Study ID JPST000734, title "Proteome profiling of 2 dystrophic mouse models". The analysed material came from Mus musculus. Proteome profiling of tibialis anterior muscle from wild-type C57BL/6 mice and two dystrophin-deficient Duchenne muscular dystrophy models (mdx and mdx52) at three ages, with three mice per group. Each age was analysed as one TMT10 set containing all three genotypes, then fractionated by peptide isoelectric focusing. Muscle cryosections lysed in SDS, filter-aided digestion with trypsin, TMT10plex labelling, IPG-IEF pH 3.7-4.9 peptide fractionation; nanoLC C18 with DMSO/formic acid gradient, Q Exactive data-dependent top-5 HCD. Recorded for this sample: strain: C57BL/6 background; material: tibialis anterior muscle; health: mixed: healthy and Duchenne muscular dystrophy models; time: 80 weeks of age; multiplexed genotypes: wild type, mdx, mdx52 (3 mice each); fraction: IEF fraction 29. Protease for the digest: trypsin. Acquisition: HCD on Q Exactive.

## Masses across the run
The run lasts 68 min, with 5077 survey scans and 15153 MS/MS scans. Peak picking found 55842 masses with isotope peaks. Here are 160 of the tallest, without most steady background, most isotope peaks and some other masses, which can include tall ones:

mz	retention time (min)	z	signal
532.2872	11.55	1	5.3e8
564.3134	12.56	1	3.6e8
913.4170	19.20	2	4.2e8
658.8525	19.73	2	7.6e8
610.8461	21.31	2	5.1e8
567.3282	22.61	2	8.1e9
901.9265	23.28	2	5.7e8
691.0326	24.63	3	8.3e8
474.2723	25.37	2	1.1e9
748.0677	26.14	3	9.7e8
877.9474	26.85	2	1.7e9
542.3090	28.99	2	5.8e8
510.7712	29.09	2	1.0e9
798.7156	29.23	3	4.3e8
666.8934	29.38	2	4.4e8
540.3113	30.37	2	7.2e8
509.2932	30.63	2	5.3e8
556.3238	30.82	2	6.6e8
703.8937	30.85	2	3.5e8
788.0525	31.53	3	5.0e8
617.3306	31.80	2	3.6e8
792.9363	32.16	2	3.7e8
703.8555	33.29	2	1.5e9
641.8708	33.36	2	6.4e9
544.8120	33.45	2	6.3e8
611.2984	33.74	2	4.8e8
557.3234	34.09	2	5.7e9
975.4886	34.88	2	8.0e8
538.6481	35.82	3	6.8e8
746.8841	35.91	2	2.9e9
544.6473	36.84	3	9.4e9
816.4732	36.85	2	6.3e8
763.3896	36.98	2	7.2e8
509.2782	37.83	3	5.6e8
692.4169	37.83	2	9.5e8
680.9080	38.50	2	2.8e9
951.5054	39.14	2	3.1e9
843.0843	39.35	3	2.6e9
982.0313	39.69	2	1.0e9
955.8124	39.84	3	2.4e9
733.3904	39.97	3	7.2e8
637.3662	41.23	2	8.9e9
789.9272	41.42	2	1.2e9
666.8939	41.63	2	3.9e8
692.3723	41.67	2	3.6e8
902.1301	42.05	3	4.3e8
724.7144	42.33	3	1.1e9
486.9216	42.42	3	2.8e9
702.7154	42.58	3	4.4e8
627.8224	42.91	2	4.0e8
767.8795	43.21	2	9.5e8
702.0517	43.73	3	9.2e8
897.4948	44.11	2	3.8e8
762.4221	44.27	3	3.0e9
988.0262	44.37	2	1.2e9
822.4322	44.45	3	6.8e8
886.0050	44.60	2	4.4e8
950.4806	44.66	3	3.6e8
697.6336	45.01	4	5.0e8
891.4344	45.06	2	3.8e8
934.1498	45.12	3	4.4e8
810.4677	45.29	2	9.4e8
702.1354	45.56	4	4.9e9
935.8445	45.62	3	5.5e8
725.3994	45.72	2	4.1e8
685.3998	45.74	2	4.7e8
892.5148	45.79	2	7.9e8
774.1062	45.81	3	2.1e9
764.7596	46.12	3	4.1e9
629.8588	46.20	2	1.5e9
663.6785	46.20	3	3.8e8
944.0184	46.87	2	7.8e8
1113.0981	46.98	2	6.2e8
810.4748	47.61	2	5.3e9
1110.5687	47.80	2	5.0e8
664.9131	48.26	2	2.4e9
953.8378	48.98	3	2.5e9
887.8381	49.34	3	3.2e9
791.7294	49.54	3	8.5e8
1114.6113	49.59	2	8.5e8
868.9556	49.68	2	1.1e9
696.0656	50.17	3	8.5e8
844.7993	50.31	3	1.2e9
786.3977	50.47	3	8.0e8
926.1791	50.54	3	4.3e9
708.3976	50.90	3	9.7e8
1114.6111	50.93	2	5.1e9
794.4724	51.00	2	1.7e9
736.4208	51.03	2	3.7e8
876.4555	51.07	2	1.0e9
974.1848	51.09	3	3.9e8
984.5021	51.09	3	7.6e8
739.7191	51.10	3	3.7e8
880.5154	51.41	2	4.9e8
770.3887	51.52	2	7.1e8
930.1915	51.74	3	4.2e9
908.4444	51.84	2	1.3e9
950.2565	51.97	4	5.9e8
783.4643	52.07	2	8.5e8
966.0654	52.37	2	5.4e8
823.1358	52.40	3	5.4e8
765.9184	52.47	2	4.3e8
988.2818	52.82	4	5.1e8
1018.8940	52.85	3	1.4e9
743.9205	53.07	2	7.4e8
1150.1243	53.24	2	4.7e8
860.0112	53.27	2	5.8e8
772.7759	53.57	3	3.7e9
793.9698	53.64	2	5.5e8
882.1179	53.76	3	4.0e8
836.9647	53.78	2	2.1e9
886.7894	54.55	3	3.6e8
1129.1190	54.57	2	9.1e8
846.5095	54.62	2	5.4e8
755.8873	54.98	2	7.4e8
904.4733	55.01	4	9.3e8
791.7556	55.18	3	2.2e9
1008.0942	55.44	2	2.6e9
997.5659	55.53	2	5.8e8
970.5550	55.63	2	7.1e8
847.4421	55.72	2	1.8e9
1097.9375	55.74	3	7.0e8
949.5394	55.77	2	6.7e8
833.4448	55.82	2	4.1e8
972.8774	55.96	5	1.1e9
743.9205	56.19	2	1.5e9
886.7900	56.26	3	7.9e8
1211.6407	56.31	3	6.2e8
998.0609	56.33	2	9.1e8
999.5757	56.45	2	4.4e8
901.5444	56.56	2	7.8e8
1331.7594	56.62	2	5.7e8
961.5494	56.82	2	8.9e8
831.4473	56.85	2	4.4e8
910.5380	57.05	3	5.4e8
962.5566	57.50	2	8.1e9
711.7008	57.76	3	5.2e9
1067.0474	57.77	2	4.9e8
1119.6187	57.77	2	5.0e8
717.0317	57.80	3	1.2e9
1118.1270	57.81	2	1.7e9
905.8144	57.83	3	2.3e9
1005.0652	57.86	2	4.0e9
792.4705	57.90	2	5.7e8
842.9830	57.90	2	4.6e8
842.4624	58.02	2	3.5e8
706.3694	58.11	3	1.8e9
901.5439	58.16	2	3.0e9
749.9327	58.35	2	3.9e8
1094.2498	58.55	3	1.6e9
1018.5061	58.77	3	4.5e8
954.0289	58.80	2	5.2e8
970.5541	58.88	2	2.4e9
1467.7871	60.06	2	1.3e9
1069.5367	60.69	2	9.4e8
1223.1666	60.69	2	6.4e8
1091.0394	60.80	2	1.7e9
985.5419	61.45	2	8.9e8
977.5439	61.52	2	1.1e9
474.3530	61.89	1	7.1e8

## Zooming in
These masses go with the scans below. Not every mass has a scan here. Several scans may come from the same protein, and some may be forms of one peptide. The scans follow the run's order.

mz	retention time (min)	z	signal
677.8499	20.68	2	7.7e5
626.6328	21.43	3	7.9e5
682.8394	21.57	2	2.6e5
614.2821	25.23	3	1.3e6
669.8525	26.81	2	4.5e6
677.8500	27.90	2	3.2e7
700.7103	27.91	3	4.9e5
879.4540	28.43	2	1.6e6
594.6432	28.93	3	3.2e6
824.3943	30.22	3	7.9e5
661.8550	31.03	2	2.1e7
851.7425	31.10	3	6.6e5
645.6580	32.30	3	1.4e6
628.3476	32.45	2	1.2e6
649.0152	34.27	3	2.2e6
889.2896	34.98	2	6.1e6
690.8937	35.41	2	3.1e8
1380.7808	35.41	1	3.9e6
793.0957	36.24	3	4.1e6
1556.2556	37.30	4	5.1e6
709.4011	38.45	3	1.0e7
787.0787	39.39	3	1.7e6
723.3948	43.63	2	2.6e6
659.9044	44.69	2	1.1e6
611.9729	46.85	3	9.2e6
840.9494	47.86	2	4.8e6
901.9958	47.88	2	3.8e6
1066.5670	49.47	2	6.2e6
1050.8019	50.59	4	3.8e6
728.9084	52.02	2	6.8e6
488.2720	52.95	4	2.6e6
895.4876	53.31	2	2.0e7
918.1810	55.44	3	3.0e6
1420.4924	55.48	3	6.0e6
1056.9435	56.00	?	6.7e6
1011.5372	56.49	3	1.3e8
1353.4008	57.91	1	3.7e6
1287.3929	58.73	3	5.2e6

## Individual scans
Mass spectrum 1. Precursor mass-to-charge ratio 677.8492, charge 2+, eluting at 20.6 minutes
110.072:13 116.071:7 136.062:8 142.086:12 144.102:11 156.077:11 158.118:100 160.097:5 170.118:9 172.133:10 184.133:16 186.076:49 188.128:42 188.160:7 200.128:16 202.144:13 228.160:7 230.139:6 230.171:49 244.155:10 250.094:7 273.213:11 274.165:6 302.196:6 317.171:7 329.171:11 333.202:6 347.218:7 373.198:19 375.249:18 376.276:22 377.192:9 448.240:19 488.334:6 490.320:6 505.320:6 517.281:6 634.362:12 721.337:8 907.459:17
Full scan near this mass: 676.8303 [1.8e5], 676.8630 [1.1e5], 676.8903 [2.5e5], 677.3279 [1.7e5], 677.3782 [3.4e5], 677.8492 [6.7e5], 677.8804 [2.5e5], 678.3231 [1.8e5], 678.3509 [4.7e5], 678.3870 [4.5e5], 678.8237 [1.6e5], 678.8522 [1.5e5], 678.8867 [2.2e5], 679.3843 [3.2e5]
Top candidate: (+229.16)-W(+31.99)GTDEEK(+229.16) - 40%
From: Annexin A5 (Anxa5, P48036), if the peptide is right
Marked peaks:
230.171: intact tag
376.276: y1
448.240: b1
505.320: y2
634.362: y3
721.337: b4
907.459: y6

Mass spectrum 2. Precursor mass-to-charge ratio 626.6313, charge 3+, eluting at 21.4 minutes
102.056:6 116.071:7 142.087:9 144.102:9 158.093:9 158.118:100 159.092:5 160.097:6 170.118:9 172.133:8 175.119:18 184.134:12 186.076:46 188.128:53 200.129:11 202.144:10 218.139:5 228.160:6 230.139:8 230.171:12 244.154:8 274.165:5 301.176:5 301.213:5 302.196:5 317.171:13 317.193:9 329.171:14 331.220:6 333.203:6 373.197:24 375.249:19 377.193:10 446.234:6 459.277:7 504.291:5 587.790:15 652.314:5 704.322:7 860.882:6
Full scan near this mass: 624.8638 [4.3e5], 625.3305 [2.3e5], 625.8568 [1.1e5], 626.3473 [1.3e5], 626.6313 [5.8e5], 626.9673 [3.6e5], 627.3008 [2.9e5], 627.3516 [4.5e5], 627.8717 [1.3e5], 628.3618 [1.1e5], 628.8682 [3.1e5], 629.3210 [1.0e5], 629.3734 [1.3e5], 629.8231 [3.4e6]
Top candidate: (+229.16)-TEDEEETPLHIAAR with a calcium ion in place of two protons (+37.947 Da) (unlocalised) - 40%
From: Ankyrin repeat and SOCS box protein 10 (Asb10, Q91ZT7), if the peptide is right
Marked peaks:
102.056: imm. E
158.093: y1-NH3
175.119: y1
230.171: intact tag
317.193: y3
331.220: b1
504.291: y9++
587.790: y10++
652.314: y11++
704.322: b4

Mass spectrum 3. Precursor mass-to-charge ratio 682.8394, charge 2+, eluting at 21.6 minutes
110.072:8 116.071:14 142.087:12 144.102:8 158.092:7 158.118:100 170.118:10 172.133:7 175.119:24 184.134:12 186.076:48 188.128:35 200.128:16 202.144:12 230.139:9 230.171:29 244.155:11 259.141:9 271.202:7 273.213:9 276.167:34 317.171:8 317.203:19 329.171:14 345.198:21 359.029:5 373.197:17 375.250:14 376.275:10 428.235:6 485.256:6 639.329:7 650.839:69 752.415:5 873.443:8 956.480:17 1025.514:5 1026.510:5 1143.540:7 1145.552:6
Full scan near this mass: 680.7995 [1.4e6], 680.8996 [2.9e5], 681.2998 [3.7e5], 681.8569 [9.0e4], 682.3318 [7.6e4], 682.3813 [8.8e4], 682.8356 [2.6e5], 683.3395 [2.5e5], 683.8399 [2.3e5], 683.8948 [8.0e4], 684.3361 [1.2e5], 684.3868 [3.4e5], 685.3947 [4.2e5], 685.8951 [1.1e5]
Top candidate: (+229.16)-DM(+15.99)GPGLGSETR - 80%
From: GATOR2 complex protein WDR24 (Wdr24, Q8CFJ9), if the peptide is right
Marked peaks:
158.092: y1-NH3
175.119: y1
230.171: intact tag
259.141: y2-NH3
276.167: y2
317.203: a1
345.198: b1
428.235: b2-CH4SO
485.256: b3-CH4SO
639.329: b5-CH4SO
650.839: precursor-CH4SO++
752.415: b6-CH4SO
873.443: b7
956.480: y10-CH4SO
1025.514: b9-CH4SO
1026.510: b9-CH4SO isotope

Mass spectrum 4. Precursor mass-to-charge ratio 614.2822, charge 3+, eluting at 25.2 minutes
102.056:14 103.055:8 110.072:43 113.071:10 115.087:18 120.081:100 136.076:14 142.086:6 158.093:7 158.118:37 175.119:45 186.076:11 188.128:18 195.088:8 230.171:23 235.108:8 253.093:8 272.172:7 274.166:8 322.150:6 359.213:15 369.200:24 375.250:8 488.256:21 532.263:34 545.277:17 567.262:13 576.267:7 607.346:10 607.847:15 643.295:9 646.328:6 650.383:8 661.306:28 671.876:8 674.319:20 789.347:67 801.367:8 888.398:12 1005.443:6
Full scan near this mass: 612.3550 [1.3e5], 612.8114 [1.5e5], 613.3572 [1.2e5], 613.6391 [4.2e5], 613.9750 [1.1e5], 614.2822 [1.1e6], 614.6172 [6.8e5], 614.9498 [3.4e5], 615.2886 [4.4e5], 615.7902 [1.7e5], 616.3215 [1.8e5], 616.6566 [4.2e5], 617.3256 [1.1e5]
Top candidate: (+229.16)-EEGEDFSREYGHR as its M+1 isotope - 90%
From: Histidine rich calcium binding protein (Hrc, G5E8J6)
Marked peaks:
102.056: imm. E
110.072: imm. H
120.081: imm. F
136.076: imm. Y
158.093: y1-NH3
175.119: y1
195.088: GH internal
230.171: intact tag
235.108: FS internal
322.150: y5-H2O++
359.213: b1
369.200: y3
488.256: b2
532.263: y4
545.277: b3
643.295: y5-H2O
646.328: a4
661.306: y5
674.319: b4
789.347: b5
1005.443: b7-H2O

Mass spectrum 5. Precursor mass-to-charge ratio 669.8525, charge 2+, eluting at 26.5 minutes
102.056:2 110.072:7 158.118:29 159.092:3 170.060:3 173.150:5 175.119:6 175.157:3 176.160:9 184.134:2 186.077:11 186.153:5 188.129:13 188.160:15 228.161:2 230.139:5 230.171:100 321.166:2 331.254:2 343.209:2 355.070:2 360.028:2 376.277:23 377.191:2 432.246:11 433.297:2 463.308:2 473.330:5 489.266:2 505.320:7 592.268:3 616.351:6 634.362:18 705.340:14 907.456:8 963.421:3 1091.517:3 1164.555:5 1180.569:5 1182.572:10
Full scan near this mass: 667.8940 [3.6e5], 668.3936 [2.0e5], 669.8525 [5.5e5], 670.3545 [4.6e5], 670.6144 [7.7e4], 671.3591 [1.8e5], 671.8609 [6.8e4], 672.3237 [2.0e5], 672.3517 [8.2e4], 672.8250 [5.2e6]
Top candidate: (+229.16)-W(+15.99)GTDEEK(+229.16) - 90%
From: Annexin A5 (Anxa5, P48036)
Marked peaks:
102.056: imm. E
159.092: imm. W
230.171: intact tag
376.277: y1
432.246: b1
489.266: b2
505.320: y2
616.351: y3-H2O
634.362: y3
705.340: b4
907.456: y6
963.421: b6

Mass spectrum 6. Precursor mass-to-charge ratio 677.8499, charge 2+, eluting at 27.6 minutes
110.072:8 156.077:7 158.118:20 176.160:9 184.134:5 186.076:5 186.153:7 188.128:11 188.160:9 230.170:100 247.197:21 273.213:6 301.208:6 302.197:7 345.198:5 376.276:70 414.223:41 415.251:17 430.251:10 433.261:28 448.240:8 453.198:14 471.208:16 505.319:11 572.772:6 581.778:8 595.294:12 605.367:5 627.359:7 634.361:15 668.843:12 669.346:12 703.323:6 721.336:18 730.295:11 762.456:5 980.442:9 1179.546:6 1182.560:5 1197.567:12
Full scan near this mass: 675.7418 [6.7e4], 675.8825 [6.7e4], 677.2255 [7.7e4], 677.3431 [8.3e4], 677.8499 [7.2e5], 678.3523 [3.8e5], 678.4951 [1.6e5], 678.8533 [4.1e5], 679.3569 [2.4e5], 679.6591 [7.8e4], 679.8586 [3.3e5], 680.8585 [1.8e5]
Top candidate: (+229.16)-SQM(+15.99)EEEK(+229.16) - 95%
From: 1-phosphatidylinositol 4,5-bisphosphate phosphodiesterase beta-1 (Plcb1, Q9Z1B3)
Marked peaks:
230.170: intact tag
376.276: y1
505.319: y2
634.361: y3
668.843: precursor-H2O++
669.346: precursor-NH3++
703.323: b4-H2O
721.336: b4

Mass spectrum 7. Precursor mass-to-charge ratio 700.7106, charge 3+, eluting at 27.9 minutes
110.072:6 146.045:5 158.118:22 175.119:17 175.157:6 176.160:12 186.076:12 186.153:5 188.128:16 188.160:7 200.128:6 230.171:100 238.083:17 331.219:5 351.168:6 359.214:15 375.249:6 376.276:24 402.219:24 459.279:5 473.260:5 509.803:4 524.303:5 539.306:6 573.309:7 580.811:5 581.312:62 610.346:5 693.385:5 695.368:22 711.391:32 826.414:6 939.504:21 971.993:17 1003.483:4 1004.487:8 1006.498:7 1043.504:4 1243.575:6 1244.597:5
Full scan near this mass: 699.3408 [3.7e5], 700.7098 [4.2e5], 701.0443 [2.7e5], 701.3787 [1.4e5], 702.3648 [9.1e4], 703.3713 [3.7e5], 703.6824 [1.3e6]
Top candidate: (+229.16)-GDASK(+229.16)EDIDTAM(+31.99)K(+229.16) - 90%
From: Hydroxyacyl-coenzyme A dehydrogenase, mitochondrial (Hadh, Q61425)
Marked peaks:
230.171: intact tag
376.276: y1
402.219: b2
459.279: b5++
473.260: b3
539.306: y2
581.312: b7++
610.346: y3
693.385: y4-H2O
695.368: b9++
711.391: y4
826.414: y5
939.504: y6

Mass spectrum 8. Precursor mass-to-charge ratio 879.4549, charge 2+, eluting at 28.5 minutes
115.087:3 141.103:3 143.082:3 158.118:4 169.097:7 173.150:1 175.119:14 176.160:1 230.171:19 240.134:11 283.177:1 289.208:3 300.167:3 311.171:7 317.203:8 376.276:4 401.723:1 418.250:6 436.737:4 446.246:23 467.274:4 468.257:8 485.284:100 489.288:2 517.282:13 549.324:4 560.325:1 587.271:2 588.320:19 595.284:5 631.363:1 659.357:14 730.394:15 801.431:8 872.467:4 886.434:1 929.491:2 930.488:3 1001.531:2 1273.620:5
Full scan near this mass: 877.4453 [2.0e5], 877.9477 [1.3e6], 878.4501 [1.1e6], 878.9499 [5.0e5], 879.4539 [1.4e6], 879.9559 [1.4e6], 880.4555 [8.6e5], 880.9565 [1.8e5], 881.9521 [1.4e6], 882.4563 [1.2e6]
Top candidate: (+229.16)-SEAAAAAAGAASDPAAAR - 99%
From: N-alpha-acetyltransferase 30 (Naa30, Q8CES0)
Marked peaks:
115.087: AA-CO internal
141.103: PA-CO internal
143.082: AA internal
169.097: PA internal
175.119: y1
230.171: intact tag
240.134: PAA internal
289.208: a1
300.167: y3-NH3
311.171: PAAA internal
317.203: b1
418.250: a2
446.246: b2
468.257: y5-NH3
485.284: y5
489.288: a3
517.282: b3
560.325: a4
588.320: b4
631.363: a5
659.357: b5
730.394: b6
801.431: b7
872.467: b8
886.434: y10
929.491: b9
1273.620: b13

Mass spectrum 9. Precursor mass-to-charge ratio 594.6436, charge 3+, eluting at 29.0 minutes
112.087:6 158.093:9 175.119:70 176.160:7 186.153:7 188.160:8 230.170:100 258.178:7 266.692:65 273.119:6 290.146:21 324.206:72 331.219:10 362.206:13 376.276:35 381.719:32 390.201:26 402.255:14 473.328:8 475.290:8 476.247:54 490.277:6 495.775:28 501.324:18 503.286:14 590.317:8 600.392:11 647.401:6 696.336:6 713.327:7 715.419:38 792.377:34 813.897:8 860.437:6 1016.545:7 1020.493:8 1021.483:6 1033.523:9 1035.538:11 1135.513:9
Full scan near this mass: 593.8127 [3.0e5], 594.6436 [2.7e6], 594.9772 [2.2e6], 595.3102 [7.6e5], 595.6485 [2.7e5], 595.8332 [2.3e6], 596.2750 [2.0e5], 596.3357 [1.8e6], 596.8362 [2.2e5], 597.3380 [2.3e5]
Top candidate: (+229.16)-C(+57.02)LSSDLDDDRK(+229.16) - 99%
From: LIM and cysteine-rich domains protein 1 (Lmcd1, Q8VEE1)
Marked peaks:
112.087: imm. R-NH3
230.170: intact tag
258.178: y2-NH3++
266.692: y2++
324.206: y3++
362.206: a1
376.276: y1
381.719: y4++
390.201: b1
475.290: a2
495.775: y6++
503.286: b2
590.317: b3
647.401: y3
792.377: b5
860.437: y5-NH3
1020.493: b7
1135.513: b8

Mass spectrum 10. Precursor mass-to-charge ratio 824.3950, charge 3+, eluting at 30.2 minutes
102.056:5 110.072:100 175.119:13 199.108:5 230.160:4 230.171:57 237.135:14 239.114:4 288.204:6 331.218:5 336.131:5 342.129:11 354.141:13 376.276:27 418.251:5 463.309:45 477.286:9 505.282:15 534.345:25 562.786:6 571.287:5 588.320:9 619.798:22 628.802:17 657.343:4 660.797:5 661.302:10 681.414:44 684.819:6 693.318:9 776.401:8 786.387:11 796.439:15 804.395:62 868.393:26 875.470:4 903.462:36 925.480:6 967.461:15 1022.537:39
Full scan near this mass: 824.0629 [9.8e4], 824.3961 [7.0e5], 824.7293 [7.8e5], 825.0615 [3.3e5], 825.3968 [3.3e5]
Top candidate: (+229.16)-TSSM(+15.99)SEVHTDEPEDFASK(+229.16) - 99%
From: Sodium/calcium exchanger 3 (Slc8a3, S4R2P9)
Marked peaks:
102.056: imm. E
110.072: imm. H
230.171: intact tag
237.135: VH internal
239.114: HT internal
331.218: b1
336.131: HTD-H2O internal
342.129: DEP internal
354.141: HTD internal
376.276: y1
418.251: b2
463.309: y2
477.286: a3
505.282: b3
534.345: y3
588.320: b4-CH4SO
660.797: b10++
681.414: y4
796.439: y5
804.395: b6-CH4SO
868.393: b6
903.462: b7-CH4SO
925.480: y6
967.461: b7
1022.537: y7

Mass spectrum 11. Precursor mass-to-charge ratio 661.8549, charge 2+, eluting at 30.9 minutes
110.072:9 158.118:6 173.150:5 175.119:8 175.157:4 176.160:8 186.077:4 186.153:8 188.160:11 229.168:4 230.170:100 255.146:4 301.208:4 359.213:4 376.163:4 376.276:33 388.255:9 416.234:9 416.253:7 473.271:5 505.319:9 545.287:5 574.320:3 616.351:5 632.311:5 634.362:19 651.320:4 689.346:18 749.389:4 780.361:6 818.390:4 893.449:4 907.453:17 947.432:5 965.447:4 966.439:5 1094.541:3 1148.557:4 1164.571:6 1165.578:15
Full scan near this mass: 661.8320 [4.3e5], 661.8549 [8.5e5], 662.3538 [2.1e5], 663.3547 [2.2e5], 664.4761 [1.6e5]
Against scan 5, the neutral mass is about 16.00 Da lighter. Shared peaks include scan 5's y1, y2, y3 and y6. Moved by the same mass: that scan's b1 to 416.253, b2 to 473.271, b4 to 689.346, b6 to 947.432.
Top candidate: (+229.16)-WGTDEEK(+229.16) - 99%
From: Annexin A5 (Anxa5, P48036)
Marked peaks:
230.170: intact tag
376.276: y1
388.255: a1
416.253: b1
473.271: b2
505.319: y2
574.320: b3
616.351: y3-H2O
634.362: y3
689.346: b4
749.389: y4
818.390: b5
907.453: y6
947.432: b6

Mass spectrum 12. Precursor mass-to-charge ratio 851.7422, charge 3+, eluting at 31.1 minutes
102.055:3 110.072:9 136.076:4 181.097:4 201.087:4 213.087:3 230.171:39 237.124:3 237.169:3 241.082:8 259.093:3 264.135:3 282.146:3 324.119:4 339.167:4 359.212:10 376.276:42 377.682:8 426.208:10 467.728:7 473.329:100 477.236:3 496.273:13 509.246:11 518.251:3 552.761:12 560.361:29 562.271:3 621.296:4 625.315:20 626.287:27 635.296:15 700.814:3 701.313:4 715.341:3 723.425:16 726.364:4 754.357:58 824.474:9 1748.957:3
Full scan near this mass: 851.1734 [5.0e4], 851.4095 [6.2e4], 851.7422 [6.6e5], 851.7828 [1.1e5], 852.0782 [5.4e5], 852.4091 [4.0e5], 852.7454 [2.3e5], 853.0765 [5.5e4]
Top candidate: (+229.16)-EHEEPTTSEMAEETYSPK(+229.16) - 99%
From: Insulin-like growth factor-binding protein 5 (Igfbp5, Q07079)
Marked peaks:
102.055: imm. E
110.072: imm. H
136.076: imm. Y
201.087: AE internal
230.171: intact tag
237.169: y2++
241.082: EE-H2O internal
259.093: EE internal
359.212: b1
376.276: y1
377.682: b4++
426.208: b5++
467.728: b6-H2O++
473.329: y2
496.273: b2
518.251: b7-H2O++
560.361: y3
625.315: b3
626.287: b9-H2O++
635.296: b9++
700.814: b10++
701.313: b10++ isotope
723.425: y4
726.364: a4
754.357: b4
824.474: y5

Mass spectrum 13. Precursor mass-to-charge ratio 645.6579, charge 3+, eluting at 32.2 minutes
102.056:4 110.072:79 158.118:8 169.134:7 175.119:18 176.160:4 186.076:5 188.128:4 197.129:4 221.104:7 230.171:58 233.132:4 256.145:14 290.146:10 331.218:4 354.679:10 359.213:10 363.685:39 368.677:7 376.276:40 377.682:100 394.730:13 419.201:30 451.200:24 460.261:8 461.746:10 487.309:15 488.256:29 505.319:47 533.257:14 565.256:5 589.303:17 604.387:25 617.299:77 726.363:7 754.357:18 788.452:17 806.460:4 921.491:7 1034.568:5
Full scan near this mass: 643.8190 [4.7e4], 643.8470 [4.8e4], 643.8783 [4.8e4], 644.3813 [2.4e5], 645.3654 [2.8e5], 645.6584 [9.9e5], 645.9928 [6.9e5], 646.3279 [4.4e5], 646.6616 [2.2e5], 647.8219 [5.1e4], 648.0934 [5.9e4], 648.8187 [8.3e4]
Top candidate: (+229.16)-EEEHM(+15.99)IDW(+15.99)VEK(+229.16) - 90%
From: ATP synthase peripheral stalk subunit b, mitochondrial (Atp5pb, Q9CQQ7)
Marked peaks:
102.056: imm. E
110.072: imm. H
230.171: intact tag
331.218: a1
359.213: b1
368.677: b4-H2O++
376.276: y1
377.682: b4++
394.730: y4-H2O++
451.200: b5++
460.261: a2
487.309: y2-H2O
488.256: b2
505.319: y2
565.256: b7++
589.303: a3
604.387: y3
617.299: b3
726.363: a4
754.357: b4
788.452: y4-H2O
806.460: y4
921.491: y5
1034.568: y6

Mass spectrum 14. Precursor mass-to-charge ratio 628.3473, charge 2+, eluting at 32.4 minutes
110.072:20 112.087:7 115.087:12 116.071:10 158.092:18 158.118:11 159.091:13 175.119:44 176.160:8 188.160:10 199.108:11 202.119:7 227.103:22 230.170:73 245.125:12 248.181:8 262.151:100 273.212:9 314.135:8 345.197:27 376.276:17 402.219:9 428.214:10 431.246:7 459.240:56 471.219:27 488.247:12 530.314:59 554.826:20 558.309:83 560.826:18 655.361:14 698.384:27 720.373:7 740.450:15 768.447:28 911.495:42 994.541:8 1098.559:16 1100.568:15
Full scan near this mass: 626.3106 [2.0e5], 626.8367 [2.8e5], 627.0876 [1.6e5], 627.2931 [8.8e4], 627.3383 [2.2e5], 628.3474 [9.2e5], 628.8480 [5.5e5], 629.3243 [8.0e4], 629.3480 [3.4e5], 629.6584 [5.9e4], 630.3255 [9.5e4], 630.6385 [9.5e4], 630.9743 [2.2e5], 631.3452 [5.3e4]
Top candidate: (+229.16)-DGGVPLPESR - 99%
From: BTB/POZ domain-containing adapter for CUL3-mediated RhoA degradation protein 3 (Kctd10, Q922M3)
Marked peaks:
112.087: imm. R-NH3
158.092: y1-NH3
175.119: y1
199.108: PE-CO internal
227.103: PE internal
230.170: intact tag
245.125: y2-NH3
262.151: y2
314.135: PES internal
345.197: b1
402.219: b2
431.246: a3
459.240: b3
471.219: y4-NH3
488.247: y4
530.314: a4
558.309: b4
655.361: b5
698.384: y6
740.450: a6
768.447: b6
911.495: y9
994.541: b8

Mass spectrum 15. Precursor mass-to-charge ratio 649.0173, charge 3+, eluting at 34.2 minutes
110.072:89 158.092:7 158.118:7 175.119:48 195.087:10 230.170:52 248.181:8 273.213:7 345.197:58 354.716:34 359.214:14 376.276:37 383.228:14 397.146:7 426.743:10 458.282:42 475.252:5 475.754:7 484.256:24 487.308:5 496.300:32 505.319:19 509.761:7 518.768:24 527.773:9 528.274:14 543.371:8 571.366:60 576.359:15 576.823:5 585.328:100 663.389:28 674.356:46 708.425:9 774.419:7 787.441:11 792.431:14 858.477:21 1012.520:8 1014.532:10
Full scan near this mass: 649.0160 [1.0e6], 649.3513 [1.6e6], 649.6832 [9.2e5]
Top candidate: (+229.16)-N(+0.98)IIHGSDSVESAEK(+229.16) - 99%
From: Nucleoside diphosphate kinase B (Nme2, Q01768)
Marked peaks:
110.072: imm. H
195.087: HG internal
230.170: intact tag
345.197: b1
354.716: b4++
376.276: y1
383.228: b5++
397.146: HGSD internal
426.743: b6++
458.282: b2
475.252: b7-H2O++
484.256: b7++
487.308: y2-H2O
505.319: y2
518.768: b8-H2O++
527.773: b8++
543.371: a3
571.366: b3
576.359: y3
663.389: y4
708.425: b4
774.419: y5-H2O
792.431: y5

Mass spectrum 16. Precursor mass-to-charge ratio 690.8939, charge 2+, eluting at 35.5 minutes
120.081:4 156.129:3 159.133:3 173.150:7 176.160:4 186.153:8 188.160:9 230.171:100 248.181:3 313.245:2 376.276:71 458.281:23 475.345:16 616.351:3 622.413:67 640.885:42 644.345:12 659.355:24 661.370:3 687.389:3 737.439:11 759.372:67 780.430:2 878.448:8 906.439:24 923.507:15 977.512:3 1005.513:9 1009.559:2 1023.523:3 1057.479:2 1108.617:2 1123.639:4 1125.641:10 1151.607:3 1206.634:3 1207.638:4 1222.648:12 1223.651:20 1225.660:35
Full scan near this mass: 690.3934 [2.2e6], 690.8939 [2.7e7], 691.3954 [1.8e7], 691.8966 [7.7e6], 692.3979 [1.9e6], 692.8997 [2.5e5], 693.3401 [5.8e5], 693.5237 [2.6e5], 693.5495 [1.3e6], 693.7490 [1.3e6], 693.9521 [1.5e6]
Top candidate: (+229.16)-K(+100.02)GEDFVK(+229.16) - 90%
From: Malate dehydrogenase, mitochondrial (Mdh2, P08249)
Marked peaks:
120.081: imm. F
230.171: intact tag
376.276: y1
458.281: b1
475.345: y2
616.351: a3
622.413: y3
644.345: b3
737.439: y4
759.372: b4
878.448: a5
906.439: b5
923.507: y6
977.512: a6
1005.513: b6

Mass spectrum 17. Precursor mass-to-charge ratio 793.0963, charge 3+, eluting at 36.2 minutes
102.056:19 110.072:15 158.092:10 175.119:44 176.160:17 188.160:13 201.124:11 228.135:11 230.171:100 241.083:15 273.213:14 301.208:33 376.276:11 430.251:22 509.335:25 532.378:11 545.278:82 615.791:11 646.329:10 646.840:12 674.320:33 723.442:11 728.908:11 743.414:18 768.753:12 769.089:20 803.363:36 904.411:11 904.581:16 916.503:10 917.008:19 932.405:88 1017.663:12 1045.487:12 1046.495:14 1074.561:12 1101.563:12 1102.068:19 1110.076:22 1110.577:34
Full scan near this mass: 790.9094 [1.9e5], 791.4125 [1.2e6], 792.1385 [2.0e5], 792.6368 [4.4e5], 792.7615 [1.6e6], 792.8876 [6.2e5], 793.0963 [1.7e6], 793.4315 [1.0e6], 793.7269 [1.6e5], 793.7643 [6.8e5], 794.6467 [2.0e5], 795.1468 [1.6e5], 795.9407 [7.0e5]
Top candidate: none found

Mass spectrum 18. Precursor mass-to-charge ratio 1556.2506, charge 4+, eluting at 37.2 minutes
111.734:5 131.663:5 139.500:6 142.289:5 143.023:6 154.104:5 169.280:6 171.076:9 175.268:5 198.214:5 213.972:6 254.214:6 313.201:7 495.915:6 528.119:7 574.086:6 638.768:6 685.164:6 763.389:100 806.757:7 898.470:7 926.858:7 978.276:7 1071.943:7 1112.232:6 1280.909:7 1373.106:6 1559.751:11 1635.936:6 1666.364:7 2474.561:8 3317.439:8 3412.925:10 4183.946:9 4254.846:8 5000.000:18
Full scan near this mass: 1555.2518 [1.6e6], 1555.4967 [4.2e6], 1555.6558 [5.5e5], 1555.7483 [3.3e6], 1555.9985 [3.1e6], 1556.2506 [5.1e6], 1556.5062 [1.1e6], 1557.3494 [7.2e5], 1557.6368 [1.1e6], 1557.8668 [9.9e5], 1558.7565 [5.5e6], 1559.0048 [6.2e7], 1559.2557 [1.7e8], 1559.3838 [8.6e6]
Top candidate: no reliable match

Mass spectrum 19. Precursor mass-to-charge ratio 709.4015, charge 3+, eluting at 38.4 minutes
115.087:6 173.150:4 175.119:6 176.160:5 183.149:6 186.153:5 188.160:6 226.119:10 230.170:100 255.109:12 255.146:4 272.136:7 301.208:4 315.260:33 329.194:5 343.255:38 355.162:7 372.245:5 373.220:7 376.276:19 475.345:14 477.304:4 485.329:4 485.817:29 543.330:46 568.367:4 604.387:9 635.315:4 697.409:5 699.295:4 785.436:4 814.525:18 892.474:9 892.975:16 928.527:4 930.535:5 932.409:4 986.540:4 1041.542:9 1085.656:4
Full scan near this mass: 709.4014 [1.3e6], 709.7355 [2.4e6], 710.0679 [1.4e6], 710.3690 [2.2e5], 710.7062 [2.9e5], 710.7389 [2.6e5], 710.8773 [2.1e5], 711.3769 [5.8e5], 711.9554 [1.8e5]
Top candidate: (+229.16)-LPQETAGN(+0.98)DRPIEVK(+229.16) - 99%
From: Protein phosphatase 1 regulatory subunit 3A (Ppp1r3a, Q99MR9)
Marked peaks:
226.119: PQ internal
230.170: intact tag
272.136: DR internal
315.260: a1
343.255: b1
355.162: PQE internal
376.276: y1
475.345: y2
477.304: y6-NH3++
485.817: y6++
543.330: y7++
568.367: b3
604.387: y3
697.409: b4
814.525: y5
892.474: y14++
892.975: y14++ isotope
1041.542: b8
1085.656: y7

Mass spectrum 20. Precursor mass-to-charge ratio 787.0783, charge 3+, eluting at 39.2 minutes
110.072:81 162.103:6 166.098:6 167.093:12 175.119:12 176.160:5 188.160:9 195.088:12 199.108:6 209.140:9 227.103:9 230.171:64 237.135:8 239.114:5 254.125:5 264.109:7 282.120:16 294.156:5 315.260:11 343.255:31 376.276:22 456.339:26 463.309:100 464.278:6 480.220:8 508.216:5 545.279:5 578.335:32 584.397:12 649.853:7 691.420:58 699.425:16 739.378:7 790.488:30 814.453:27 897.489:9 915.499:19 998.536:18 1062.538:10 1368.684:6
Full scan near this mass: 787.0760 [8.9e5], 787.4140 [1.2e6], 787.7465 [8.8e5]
Top candidate: (+229.16)-LIQDDTM(+15.99)PESGHVLDSK(+229.16) - 99%
From: Periplakin (Ppl, G5E898)
Marked peaks:
110.072: imm. H
167.093: GH-CO internal
195.088: GH internal
199.108: PE-CO internal
209.140: HV-CO internal
227.103: PE internal
230.171: intact tag
237.135: HV internal
264.109: SGH-H2O internal
282.120: SGH internal
294.156: GHV internal
315.260: a1
343.255: b1
376.276: y1
456.339: b2
463.309: y2
464.278: y6++
508.216: PESGH internal
578.335: y3
584.397: b3
691.420: y4
699.425: b4
790.488: y5
814.453: b5
897.489: b6-H2O
915.499: b6
998.536: b7-CH4SO
1062.538: b7
1368.684: b11-CH4SO

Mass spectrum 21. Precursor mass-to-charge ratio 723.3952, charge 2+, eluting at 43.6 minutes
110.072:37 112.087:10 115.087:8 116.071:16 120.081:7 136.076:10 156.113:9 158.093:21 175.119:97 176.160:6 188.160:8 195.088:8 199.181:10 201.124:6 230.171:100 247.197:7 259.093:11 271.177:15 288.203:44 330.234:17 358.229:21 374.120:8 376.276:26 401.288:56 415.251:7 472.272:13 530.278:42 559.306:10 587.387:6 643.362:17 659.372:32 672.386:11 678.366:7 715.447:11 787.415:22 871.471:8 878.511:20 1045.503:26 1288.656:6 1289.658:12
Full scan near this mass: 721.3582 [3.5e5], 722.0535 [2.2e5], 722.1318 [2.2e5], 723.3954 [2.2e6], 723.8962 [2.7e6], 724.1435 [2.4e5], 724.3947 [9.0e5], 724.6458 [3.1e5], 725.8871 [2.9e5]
Top candidate: (+229.16)-QNSLDE(+14.02)DLIR - 70%; else (+229.16)-QNSLDED(+14.02)LIR - 20%
From: Ubiquitin-like modifier-activating enzyme 1 (Uba1, Q02053)
Marked peaks under the best match:
112.087: imm. R-NH3
158.093: y1-NH3
175.119: y1
201.124: SL internal
230.171: intact tag
259.093: DE(+14.02) internal
271.177: y2-NH3
288.203: y2
330.234: a1
358.229: b1
374.120: DE(+14.02)D internal
401.288: y3
472.272: b2
559.306: b3
659.372: y5
672.386: b4
787.415: b5
1045.503: b7

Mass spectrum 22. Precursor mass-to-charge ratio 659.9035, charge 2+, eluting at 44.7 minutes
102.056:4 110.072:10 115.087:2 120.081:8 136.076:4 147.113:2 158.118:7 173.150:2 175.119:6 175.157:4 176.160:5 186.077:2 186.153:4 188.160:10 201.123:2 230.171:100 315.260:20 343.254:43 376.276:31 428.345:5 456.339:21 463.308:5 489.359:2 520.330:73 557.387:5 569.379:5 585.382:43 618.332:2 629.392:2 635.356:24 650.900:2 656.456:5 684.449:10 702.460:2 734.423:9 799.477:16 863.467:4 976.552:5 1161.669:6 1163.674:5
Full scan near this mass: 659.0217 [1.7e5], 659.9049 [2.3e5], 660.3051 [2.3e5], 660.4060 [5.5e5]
Top candidate: (+229.16)-LLEVN(+0.98)GSK(+229.16) - 99%
From: Phosphatidylinositol-3,5-bisphosphate 3-phosphatase MTMR6 (Mtmr6, Q8VE11)
Marked peaks:
102.056: imm. E
230.171: intact tag
315.260: a1
343.254: b1
376.276: y1
428.345: a2
456.339: b2
463.308: y2
520.330: y3
557.387: a3
585.382: b3
618.332: y4-NH3
635.356: y4
650.900: precursor-H2O++
656.456: a4
684.449: b4
734.423: y5
799.477: b5
863.467: y6
976.552: y7

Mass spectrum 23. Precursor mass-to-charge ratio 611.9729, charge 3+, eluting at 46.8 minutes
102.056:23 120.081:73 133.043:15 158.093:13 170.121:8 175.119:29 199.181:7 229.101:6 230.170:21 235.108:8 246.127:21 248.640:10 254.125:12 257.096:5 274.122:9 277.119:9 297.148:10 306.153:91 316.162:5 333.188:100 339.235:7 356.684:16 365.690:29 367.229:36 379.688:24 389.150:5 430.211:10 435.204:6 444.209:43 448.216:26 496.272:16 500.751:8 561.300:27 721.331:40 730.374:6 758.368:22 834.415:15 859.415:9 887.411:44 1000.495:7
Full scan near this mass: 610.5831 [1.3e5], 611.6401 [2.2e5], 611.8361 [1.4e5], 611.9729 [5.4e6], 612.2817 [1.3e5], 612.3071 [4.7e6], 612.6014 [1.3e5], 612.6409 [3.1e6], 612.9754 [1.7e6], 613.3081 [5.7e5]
Top candidate: (+229.16)-HEDFELLC(+57.02)LDGTR - 99%
From: Inhibitor of carbonic anhydrase (Inhca, Q9DBD0)
Marked peaks:
102.056: imm. E
120.081: imm. F
133.043: imm. C(cam)
158.093: y1-NH3
175.119: y1
230.170: intact tag
246.127: LC(+57.02)-CO internal
248.640: b2++
274.122: LC(+57.02) internal
277.119: FE internal
297.148: b3-H2O++
306.153: b3++
316.162: y3-NH3
333.188: y3
339.235: a1
367.229: b1
379.688: b4++
389.150: C(+57.02)LD internal
435.204: b5-H2O++
444.209: b5++
448.216: y4
496.272: b2
500.751: b6++
561.300: y5
721.331: y6
730.374: a4
758.368: b4
834.415: y7
859.415: a5
887.411: b5
1000.495: b6

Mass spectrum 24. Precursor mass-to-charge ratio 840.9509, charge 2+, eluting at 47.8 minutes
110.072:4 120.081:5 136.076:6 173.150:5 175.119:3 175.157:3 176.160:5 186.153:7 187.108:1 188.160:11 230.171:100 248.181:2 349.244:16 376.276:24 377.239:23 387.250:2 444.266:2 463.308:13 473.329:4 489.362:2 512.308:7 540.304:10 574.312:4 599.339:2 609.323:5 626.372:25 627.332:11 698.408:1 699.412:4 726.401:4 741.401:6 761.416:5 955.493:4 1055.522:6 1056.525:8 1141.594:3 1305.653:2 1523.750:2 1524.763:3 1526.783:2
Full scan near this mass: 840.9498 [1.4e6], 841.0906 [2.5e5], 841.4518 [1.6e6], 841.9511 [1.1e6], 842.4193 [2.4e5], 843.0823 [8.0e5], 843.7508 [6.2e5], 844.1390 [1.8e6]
Top candidate: (+229.16)-FYSVN(+0.98)VDYSK(+229.16) - 90%
From: Cytochrome c oxidase subunit NDUFA4 (Ndufa4, Q62425)
Marked peaks:
120.081: imm. F
136.076: imm. Y
187.108: SV internal
230.171: intact tag
349.244: a1
376.276: y1
377.239: b1
463.308: y2
512.308: a2
540.304: b2
599.339: a3
609.323: b3-H2O
626.372: y3
627.332: b3
698.408: a4
726.401: b4
741.401: y4
955.493: y6
1055.522: b7
1141.594: y8

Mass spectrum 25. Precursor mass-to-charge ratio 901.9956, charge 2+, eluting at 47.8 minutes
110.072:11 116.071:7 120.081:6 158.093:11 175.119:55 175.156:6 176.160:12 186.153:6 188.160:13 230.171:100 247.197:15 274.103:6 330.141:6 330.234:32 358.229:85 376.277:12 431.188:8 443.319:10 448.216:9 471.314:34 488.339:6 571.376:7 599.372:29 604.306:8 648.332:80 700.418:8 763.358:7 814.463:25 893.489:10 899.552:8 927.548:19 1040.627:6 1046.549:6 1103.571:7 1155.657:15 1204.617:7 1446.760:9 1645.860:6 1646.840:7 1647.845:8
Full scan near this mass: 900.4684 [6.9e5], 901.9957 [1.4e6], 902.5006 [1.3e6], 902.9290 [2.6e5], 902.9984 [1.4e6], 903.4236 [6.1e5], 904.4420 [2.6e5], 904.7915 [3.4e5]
Top candidate: (+229.16)-QLQTGGIIDTVTGDR - 99%
From: Microtubule-actin cross-linking factor 1, isoforms 1/2/3/4 (Macf1, Q9QXZ0)
Marked peaks:
158.093: y1-NH3
175.119: y1
230.171: intact tag
274.103: TGD internal
330.141: y3-NH3
330.234: a1
358.229: b1
431.188: y4-NH3
443.319: a2
448.216: y4
471.314: b2
571.376: a3
599.372: b3
648.332: y6
700.418: b4
763.358: y7
814.463: b6
893.489: precursor-NH3++
899.552: a7
927.548: b7
1040.627: b8
1046.549: y10
1103.571: y11
1155.657: b9
1204.617: y12

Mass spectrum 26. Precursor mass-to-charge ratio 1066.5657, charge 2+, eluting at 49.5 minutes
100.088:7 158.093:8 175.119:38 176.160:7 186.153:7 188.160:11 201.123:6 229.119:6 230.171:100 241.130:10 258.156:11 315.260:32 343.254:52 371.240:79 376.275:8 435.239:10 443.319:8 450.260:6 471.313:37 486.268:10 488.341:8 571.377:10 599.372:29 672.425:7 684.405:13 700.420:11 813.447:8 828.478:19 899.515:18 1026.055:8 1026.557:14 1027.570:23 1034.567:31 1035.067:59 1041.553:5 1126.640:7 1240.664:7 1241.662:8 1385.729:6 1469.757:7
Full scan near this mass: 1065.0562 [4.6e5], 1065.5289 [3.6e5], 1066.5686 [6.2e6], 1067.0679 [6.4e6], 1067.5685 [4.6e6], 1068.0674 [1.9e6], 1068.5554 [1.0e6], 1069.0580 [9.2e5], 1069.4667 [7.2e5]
Top candidate: (+229.16)-LQQTQAQVEEVVDIM(+15.99)R - 99%
From: Vesicle-associated membrane protein 1 (Vamp1, Q62442)
Marked peaks:
158.093: y1-NH3
175.119: y1
201.123: VE-CO internal
229.119: VE internal
230.171: intact tag
258.156: y2-CH4SO
315.260: a1
343.254: b1
371.240: y3-CH4SO
435.239: y3
443.319: a2
471.313: b2
486.268: y4-CH4SO
571.377: a3
599.372: b3
672.425: a4
684.405: y6-CH4SO
700.420: b4
813.447: y7-CH4SO
828.478: b5
899.515: b6
1027.570: b7
1034.567: precursor-CH4SO++
1035.067: precursor-CH4SO++ isotope
1041.553: y9-CH4SO
1126.640: b8
1469.757: y13-CH4SO

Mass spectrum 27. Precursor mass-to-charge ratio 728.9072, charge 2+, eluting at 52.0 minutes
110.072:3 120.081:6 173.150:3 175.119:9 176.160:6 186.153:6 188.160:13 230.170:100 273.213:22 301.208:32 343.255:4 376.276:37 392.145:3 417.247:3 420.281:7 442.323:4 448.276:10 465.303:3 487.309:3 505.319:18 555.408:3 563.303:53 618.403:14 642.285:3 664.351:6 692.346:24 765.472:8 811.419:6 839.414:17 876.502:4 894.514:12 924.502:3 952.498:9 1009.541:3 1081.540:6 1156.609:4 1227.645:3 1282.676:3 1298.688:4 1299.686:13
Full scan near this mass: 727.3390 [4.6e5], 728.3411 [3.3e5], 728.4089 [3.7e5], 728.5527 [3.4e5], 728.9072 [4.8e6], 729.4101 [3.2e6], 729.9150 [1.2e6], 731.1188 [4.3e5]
Top candidate: (+229.16)-AFDEFLEK(+229.16) - 99%
From: Tumor necrosis factor alpha-induced protein 2 (Tnfaip2, Q61333)
Marked peaks:
120.081: imm. F
230.170: intact tag
273.213: a1
301.208: b1
376.276: y1
392.145: FDE internal
420.281: a2
448.276: b2
487.309: y2-H2O
505.319: y2
563.303: b3
618.403: y3
664.351: a4
692.346: b4
765.472: y4
811.419: a5
839.414: b5
876.502: y5-H2O
894.514: y5
924.502: a6
952.498: b6
1009.541: y6
1081.540: b7
1156.609: y7

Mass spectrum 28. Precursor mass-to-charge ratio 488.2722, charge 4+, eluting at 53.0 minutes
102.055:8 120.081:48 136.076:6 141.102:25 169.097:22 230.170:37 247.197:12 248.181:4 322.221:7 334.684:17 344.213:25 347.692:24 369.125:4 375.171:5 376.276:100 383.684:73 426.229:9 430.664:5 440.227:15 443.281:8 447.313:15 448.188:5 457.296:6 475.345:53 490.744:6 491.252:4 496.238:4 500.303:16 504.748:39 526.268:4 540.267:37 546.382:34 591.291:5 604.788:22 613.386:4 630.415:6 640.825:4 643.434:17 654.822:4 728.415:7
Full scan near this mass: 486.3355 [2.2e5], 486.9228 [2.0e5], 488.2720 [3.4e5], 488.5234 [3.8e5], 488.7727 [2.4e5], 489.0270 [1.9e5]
Top candidate: (+229.16)-NVGLDIEAEVPAVK(+229.16) + a calcium ion in place of two protons (+37.947 Da) (site open) - 90%
From: T-complex protein 1 subunit theta (Cct8, P42932)
Marked peaks:
102.055: imm. E
230.170: intact tag
322.221: y4++
344.213: b1
376.276: y1
443.281: b2
475.345: y2
500.303: b3
546.382: y3
613.386: b4
643.434: y4

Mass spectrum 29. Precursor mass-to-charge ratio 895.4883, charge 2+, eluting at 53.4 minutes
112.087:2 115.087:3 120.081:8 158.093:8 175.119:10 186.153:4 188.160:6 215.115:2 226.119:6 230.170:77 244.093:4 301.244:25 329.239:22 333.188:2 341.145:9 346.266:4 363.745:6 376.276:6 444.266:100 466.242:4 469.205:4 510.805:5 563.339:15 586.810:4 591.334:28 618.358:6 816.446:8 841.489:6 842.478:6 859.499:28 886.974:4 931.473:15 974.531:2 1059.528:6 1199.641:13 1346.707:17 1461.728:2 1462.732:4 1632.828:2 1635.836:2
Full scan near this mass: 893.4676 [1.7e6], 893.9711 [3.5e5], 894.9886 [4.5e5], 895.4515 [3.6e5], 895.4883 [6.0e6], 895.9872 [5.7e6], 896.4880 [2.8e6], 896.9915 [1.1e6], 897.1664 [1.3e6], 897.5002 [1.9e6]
Top candidate: (+229.16)-VDFPQDQLATLTGR - 99%
From: Malate dehydrogenase, mitochondrial (Mdh2, P08249)
Marked peaks:
112.087: imm. R-NH3
120.081: imm. F
158.093: y1-NH3
175.119: y1
215.115: y2-NH3
226.119: PQ internal
230.170: intact tag
244.093: QD internal
301.244: a1
329.239: b1
333.188: y3
341.145: PQD internal
444.266: b2
469.205: PQDQ internal
563.339: a3
591.334: b3
618.358: y6
816.446: b5
841.489: y8-H2O
842.478: y8-NH3
859.499: y8
886.974: precursor-NH3++
931.473: b6
974.531: y9
1059.528: b7
1199.641: y11
1346.707: y12
1461.728: y13

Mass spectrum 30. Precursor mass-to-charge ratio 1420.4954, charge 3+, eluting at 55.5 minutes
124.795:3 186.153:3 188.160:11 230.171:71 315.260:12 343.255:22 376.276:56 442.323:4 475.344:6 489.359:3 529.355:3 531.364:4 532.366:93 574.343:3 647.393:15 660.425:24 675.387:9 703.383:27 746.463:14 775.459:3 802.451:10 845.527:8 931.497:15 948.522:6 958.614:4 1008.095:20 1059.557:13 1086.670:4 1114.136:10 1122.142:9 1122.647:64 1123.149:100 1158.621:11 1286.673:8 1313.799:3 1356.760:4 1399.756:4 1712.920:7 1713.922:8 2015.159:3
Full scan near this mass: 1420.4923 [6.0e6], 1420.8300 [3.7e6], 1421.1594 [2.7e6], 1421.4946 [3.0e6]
Top candidate: no reliable match

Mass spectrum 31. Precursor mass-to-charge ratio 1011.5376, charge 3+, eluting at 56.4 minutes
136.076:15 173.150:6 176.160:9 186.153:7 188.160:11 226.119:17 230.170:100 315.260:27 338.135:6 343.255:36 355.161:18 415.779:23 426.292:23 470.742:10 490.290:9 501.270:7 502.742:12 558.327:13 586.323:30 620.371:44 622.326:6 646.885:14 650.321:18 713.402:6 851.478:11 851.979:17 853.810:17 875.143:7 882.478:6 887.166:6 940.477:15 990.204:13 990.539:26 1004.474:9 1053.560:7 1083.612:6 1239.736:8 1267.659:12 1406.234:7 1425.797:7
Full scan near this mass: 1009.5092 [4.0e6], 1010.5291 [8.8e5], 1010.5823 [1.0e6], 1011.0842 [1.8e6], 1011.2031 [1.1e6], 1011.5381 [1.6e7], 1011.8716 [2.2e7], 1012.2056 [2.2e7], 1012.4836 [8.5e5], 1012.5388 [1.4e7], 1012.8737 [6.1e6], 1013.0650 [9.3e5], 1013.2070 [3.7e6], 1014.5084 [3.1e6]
Top candidate: (+229.16)-LM(+15.99)C(+57.02)PQEIVDYIADK(+229.16)K(+229.16)DVYE - 90%
From: Acyl carrier protein, mitochondrial (Ndufab1, Q9CR21)
Marked peaks:
136.076: imm. Y
230.170: intact tag
315.260: a1
343.255: b1
355.161: PQE internal
426.292: b2-CH4SO
490.290: b2
586.323: b3-CH4SO
620.371: y6++
622.326: a3
650.321: b3
713.402: y8++
851.478: y10++
851.979: y10++ isotope
882.478: y5
940.477: b6-CH4SO
990.204: precursor-CH4SO+++
990.539: precursor-CH4SO+++ isotope
1004.474: b6
1053.560: b7-CH4SO
1239.736: y6
1267.659: b9-CH4SO
1425.797: y8

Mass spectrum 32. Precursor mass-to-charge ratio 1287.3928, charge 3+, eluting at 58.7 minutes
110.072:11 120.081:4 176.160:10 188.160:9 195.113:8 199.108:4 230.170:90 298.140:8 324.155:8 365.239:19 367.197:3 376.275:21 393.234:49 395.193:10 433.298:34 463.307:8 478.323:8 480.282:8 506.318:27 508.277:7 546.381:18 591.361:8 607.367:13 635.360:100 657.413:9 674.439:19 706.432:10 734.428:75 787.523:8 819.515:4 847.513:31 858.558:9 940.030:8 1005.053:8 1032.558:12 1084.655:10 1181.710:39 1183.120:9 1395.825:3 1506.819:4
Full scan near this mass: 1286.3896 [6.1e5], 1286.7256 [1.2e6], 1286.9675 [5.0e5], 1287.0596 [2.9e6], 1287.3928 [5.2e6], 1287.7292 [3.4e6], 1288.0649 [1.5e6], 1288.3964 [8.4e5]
Top candidate: (+229.16)-YLEVIPFSDIK(+229.16)DEAGNNVLTPPEAIQLGK(+229.16) as its M+2 isotope - 65%; else (+229.16)-YLEVIPFSDIK(+229.16)DEAGNN(+0.98)VLTPPEAIQLGK(+229.16) as its M+1 isotope - 20%; else (+229.16)-YLEVIPFSDIK(+229.16)DEAGN(+0.98)NVLTPPEAIQLGK(+229.16) as its M+1 isotope - 15%
From: Microtubule-actin cross-linking factor 1, isoforms 1/2/3/4 (Macf1, Q9QXZ0)
Marked peaks under the best match:
120.081: imm. F
195.113: PP internal
199.108: TP internal
230.170: intact tag
298.140: PEA internal
324.155: PPE internal
365.239: a1
376.275: y1
393.234: b1
395.193: PPEA internal
433.298: y2
478.323: a2
506.318: b2
508.277: PPEAI internal
546.381: y3
591.361: y9++
607.367: a3
635.360: b3
657.413: y4-NH3
674.439: y4
706.432: a4
734.428: b4
787.523: y5
819.515: a5
847.513: b5
858.558: y6
940.030: b12++
1084.655: y8
1181.710: y9

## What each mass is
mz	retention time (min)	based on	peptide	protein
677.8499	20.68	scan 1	(+229.16)-W(+31.99)GTDEEK(+229.16) (only a guess)	Anxa5, if the peptide is right
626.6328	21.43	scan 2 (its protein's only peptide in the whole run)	(+229.16)-TEDEEETPLHIAAR + a calcium ion in place of two protons (+37.947 Da) (site open) (only a guess)	Asb10, if the peptide is right (rests on one peptide)
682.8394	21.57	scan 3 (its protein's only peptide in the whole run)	(+229.16)-DM(+15.99)GPGLGSETR (uncertain)	Wdr24, if the peptide is right (rests on one peptide)
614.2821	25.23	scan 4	(+229.16)-EEGEDFSREYGHR as its M+1 isotope	Hrc
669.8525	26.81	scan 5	(+229.16)-W(+15.99)GTDEEK(+229.16)	Anxa5
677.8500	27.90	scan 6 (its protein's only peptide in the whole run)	(+229.16)-SQM(+15.99)EEEK(+229.16)	Plcb1 (rests on one peptide)
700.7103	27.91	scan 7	(+229.16)-GDASK(+229.16)EDIDTAM(+31.99)K(+229.16)	Hadh
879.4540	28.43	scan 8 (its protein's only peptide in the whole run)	(+229.16)-SEAAAAAAGAASDPAAAR	Naa30 (rests on one peptide)
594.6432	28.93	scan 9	(+229.16)-C(+57.02)LSSDLDDDRK(+229.16)	Lmcd1
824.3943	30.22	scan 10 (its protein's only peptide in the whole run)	(+229.16)-TSSM(+15.99)SEVHTDEPEDFASK(+229.16)	Slc8a3 (rests on one peptide)
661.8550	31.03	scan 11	(+229.16)-WGTDEEK(+229.16)	Anxa5
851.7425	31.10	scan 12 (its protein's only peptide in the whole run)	(+229.16)-EHEEPTTSEMAEETYSPK(+229.16)	Igfbp5 (rests on one peptide)
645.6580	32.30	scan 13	(+229.16)-EEEHM(+15.99)IDW(+15.99)VEK(+229.16)	Atp5pb
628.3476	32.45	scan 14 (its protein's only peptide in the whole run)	(+229.16)-DGGVPLPESR	Kctd10 (rests on one peptide)
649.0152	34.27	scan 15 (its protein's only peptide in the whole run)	(+229.16)-N(+0.98)IIHGSDSVESAEK(+229.16)	Nme2 (rests on one peptide)
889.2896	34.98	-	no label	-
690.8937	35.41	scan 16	(+229.16)-K(+100.02)GEDFVK(+229.16)	Mdh2
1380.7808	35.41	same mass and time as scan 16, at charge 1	(+229.16)-K(+100.02)GEDFVK(+229.16)	Mdh2
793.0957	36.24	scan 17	no label	-
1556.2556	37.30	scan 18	no label	-
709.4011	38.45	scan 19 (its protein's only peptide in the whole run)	(+229.16)-LPQETAGN(+0.98)DRPIEVK(+229.16)	Ppp1r3a (rests on one peptide)
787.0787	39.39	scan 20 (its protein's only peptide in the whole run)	(+229.16)-LIQDDTM(+15.99)PESGHVLDSK(+229.16)	Ppl (rests on one peptide)
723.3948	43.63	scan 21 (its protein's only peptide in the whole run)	(+229.16)-QNSLDE(+14.02)DLIR (site uncertain)	Uba1 (rests on one peptide)
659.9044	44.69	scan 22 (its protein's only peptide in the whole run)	(+229.16)-LLEVN(+0.98)GSK(+229.16)	Mtmr6 (rests on one peptide)
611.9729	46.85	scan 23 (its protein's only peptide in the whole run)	(+229.16)-HEDFELLC(+57.02)LDGTR	Inhca (rests on one peptide)
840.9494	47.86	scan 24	(+229.16)-FYSVN(+0.98)VDYSK(+229.16)	Ndufa4
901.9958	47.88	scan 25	(+229.16)-QLQTGGIIDTVTGDR	Macf1
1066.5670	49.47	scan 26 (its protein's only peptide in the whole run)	(+229.16)-LQQTQAQVEEVVDIM(+15.99)R	Vamp1 (rests on one peptide)
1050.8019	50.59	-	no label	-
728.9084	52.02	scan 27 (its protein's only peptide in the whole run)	(+229.16)-AFDEFLEK(+229.16)	Tnfaip2 (rests on one peptide)
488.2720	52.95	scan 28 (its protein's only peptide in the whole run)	(+229.16)-NVGLDIEAEVPAVK(+229.16), carrying a calcium ion in place of two protons (+37.947 Da) at an undetermined site	Cct8 (rests on one peptide)
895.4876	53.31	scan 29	(+229.16)-VDFPQDQLATLTGR	Mdh2
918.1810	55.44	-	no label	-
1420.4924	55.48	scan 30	no label	-
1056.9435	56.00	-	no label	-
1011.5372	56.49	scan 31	(+229.16)-LM(+15.99)C(+57.02)PQEIVDYIADK(+229.16)K(+229.16)DVYE	Ndufab1
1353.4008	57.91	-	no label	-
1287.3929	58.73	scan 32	(+229.16)-YLEVIPFSDIK(+229.16)DEAGNNVLTPPEAIQLGK(+229.16) as its M+2 isotope (uncertain)	Macf1

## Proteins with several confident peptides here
- Scans 16 and 29: 2 peptides of Malate dehydrogenase, mitochondrial (Mdh2, P08249). These scans cover residues 216-229 and 329-335 of its 338 residues.
- Scans 25 and 32: 2 peptides of Microtubule-actin cross-linking factor 1, isoforms 1/2/3/4 (Macf1, Q9QXZ0). These scans cover residues 1812-1826 and 2636-2664 of its 7354 residues.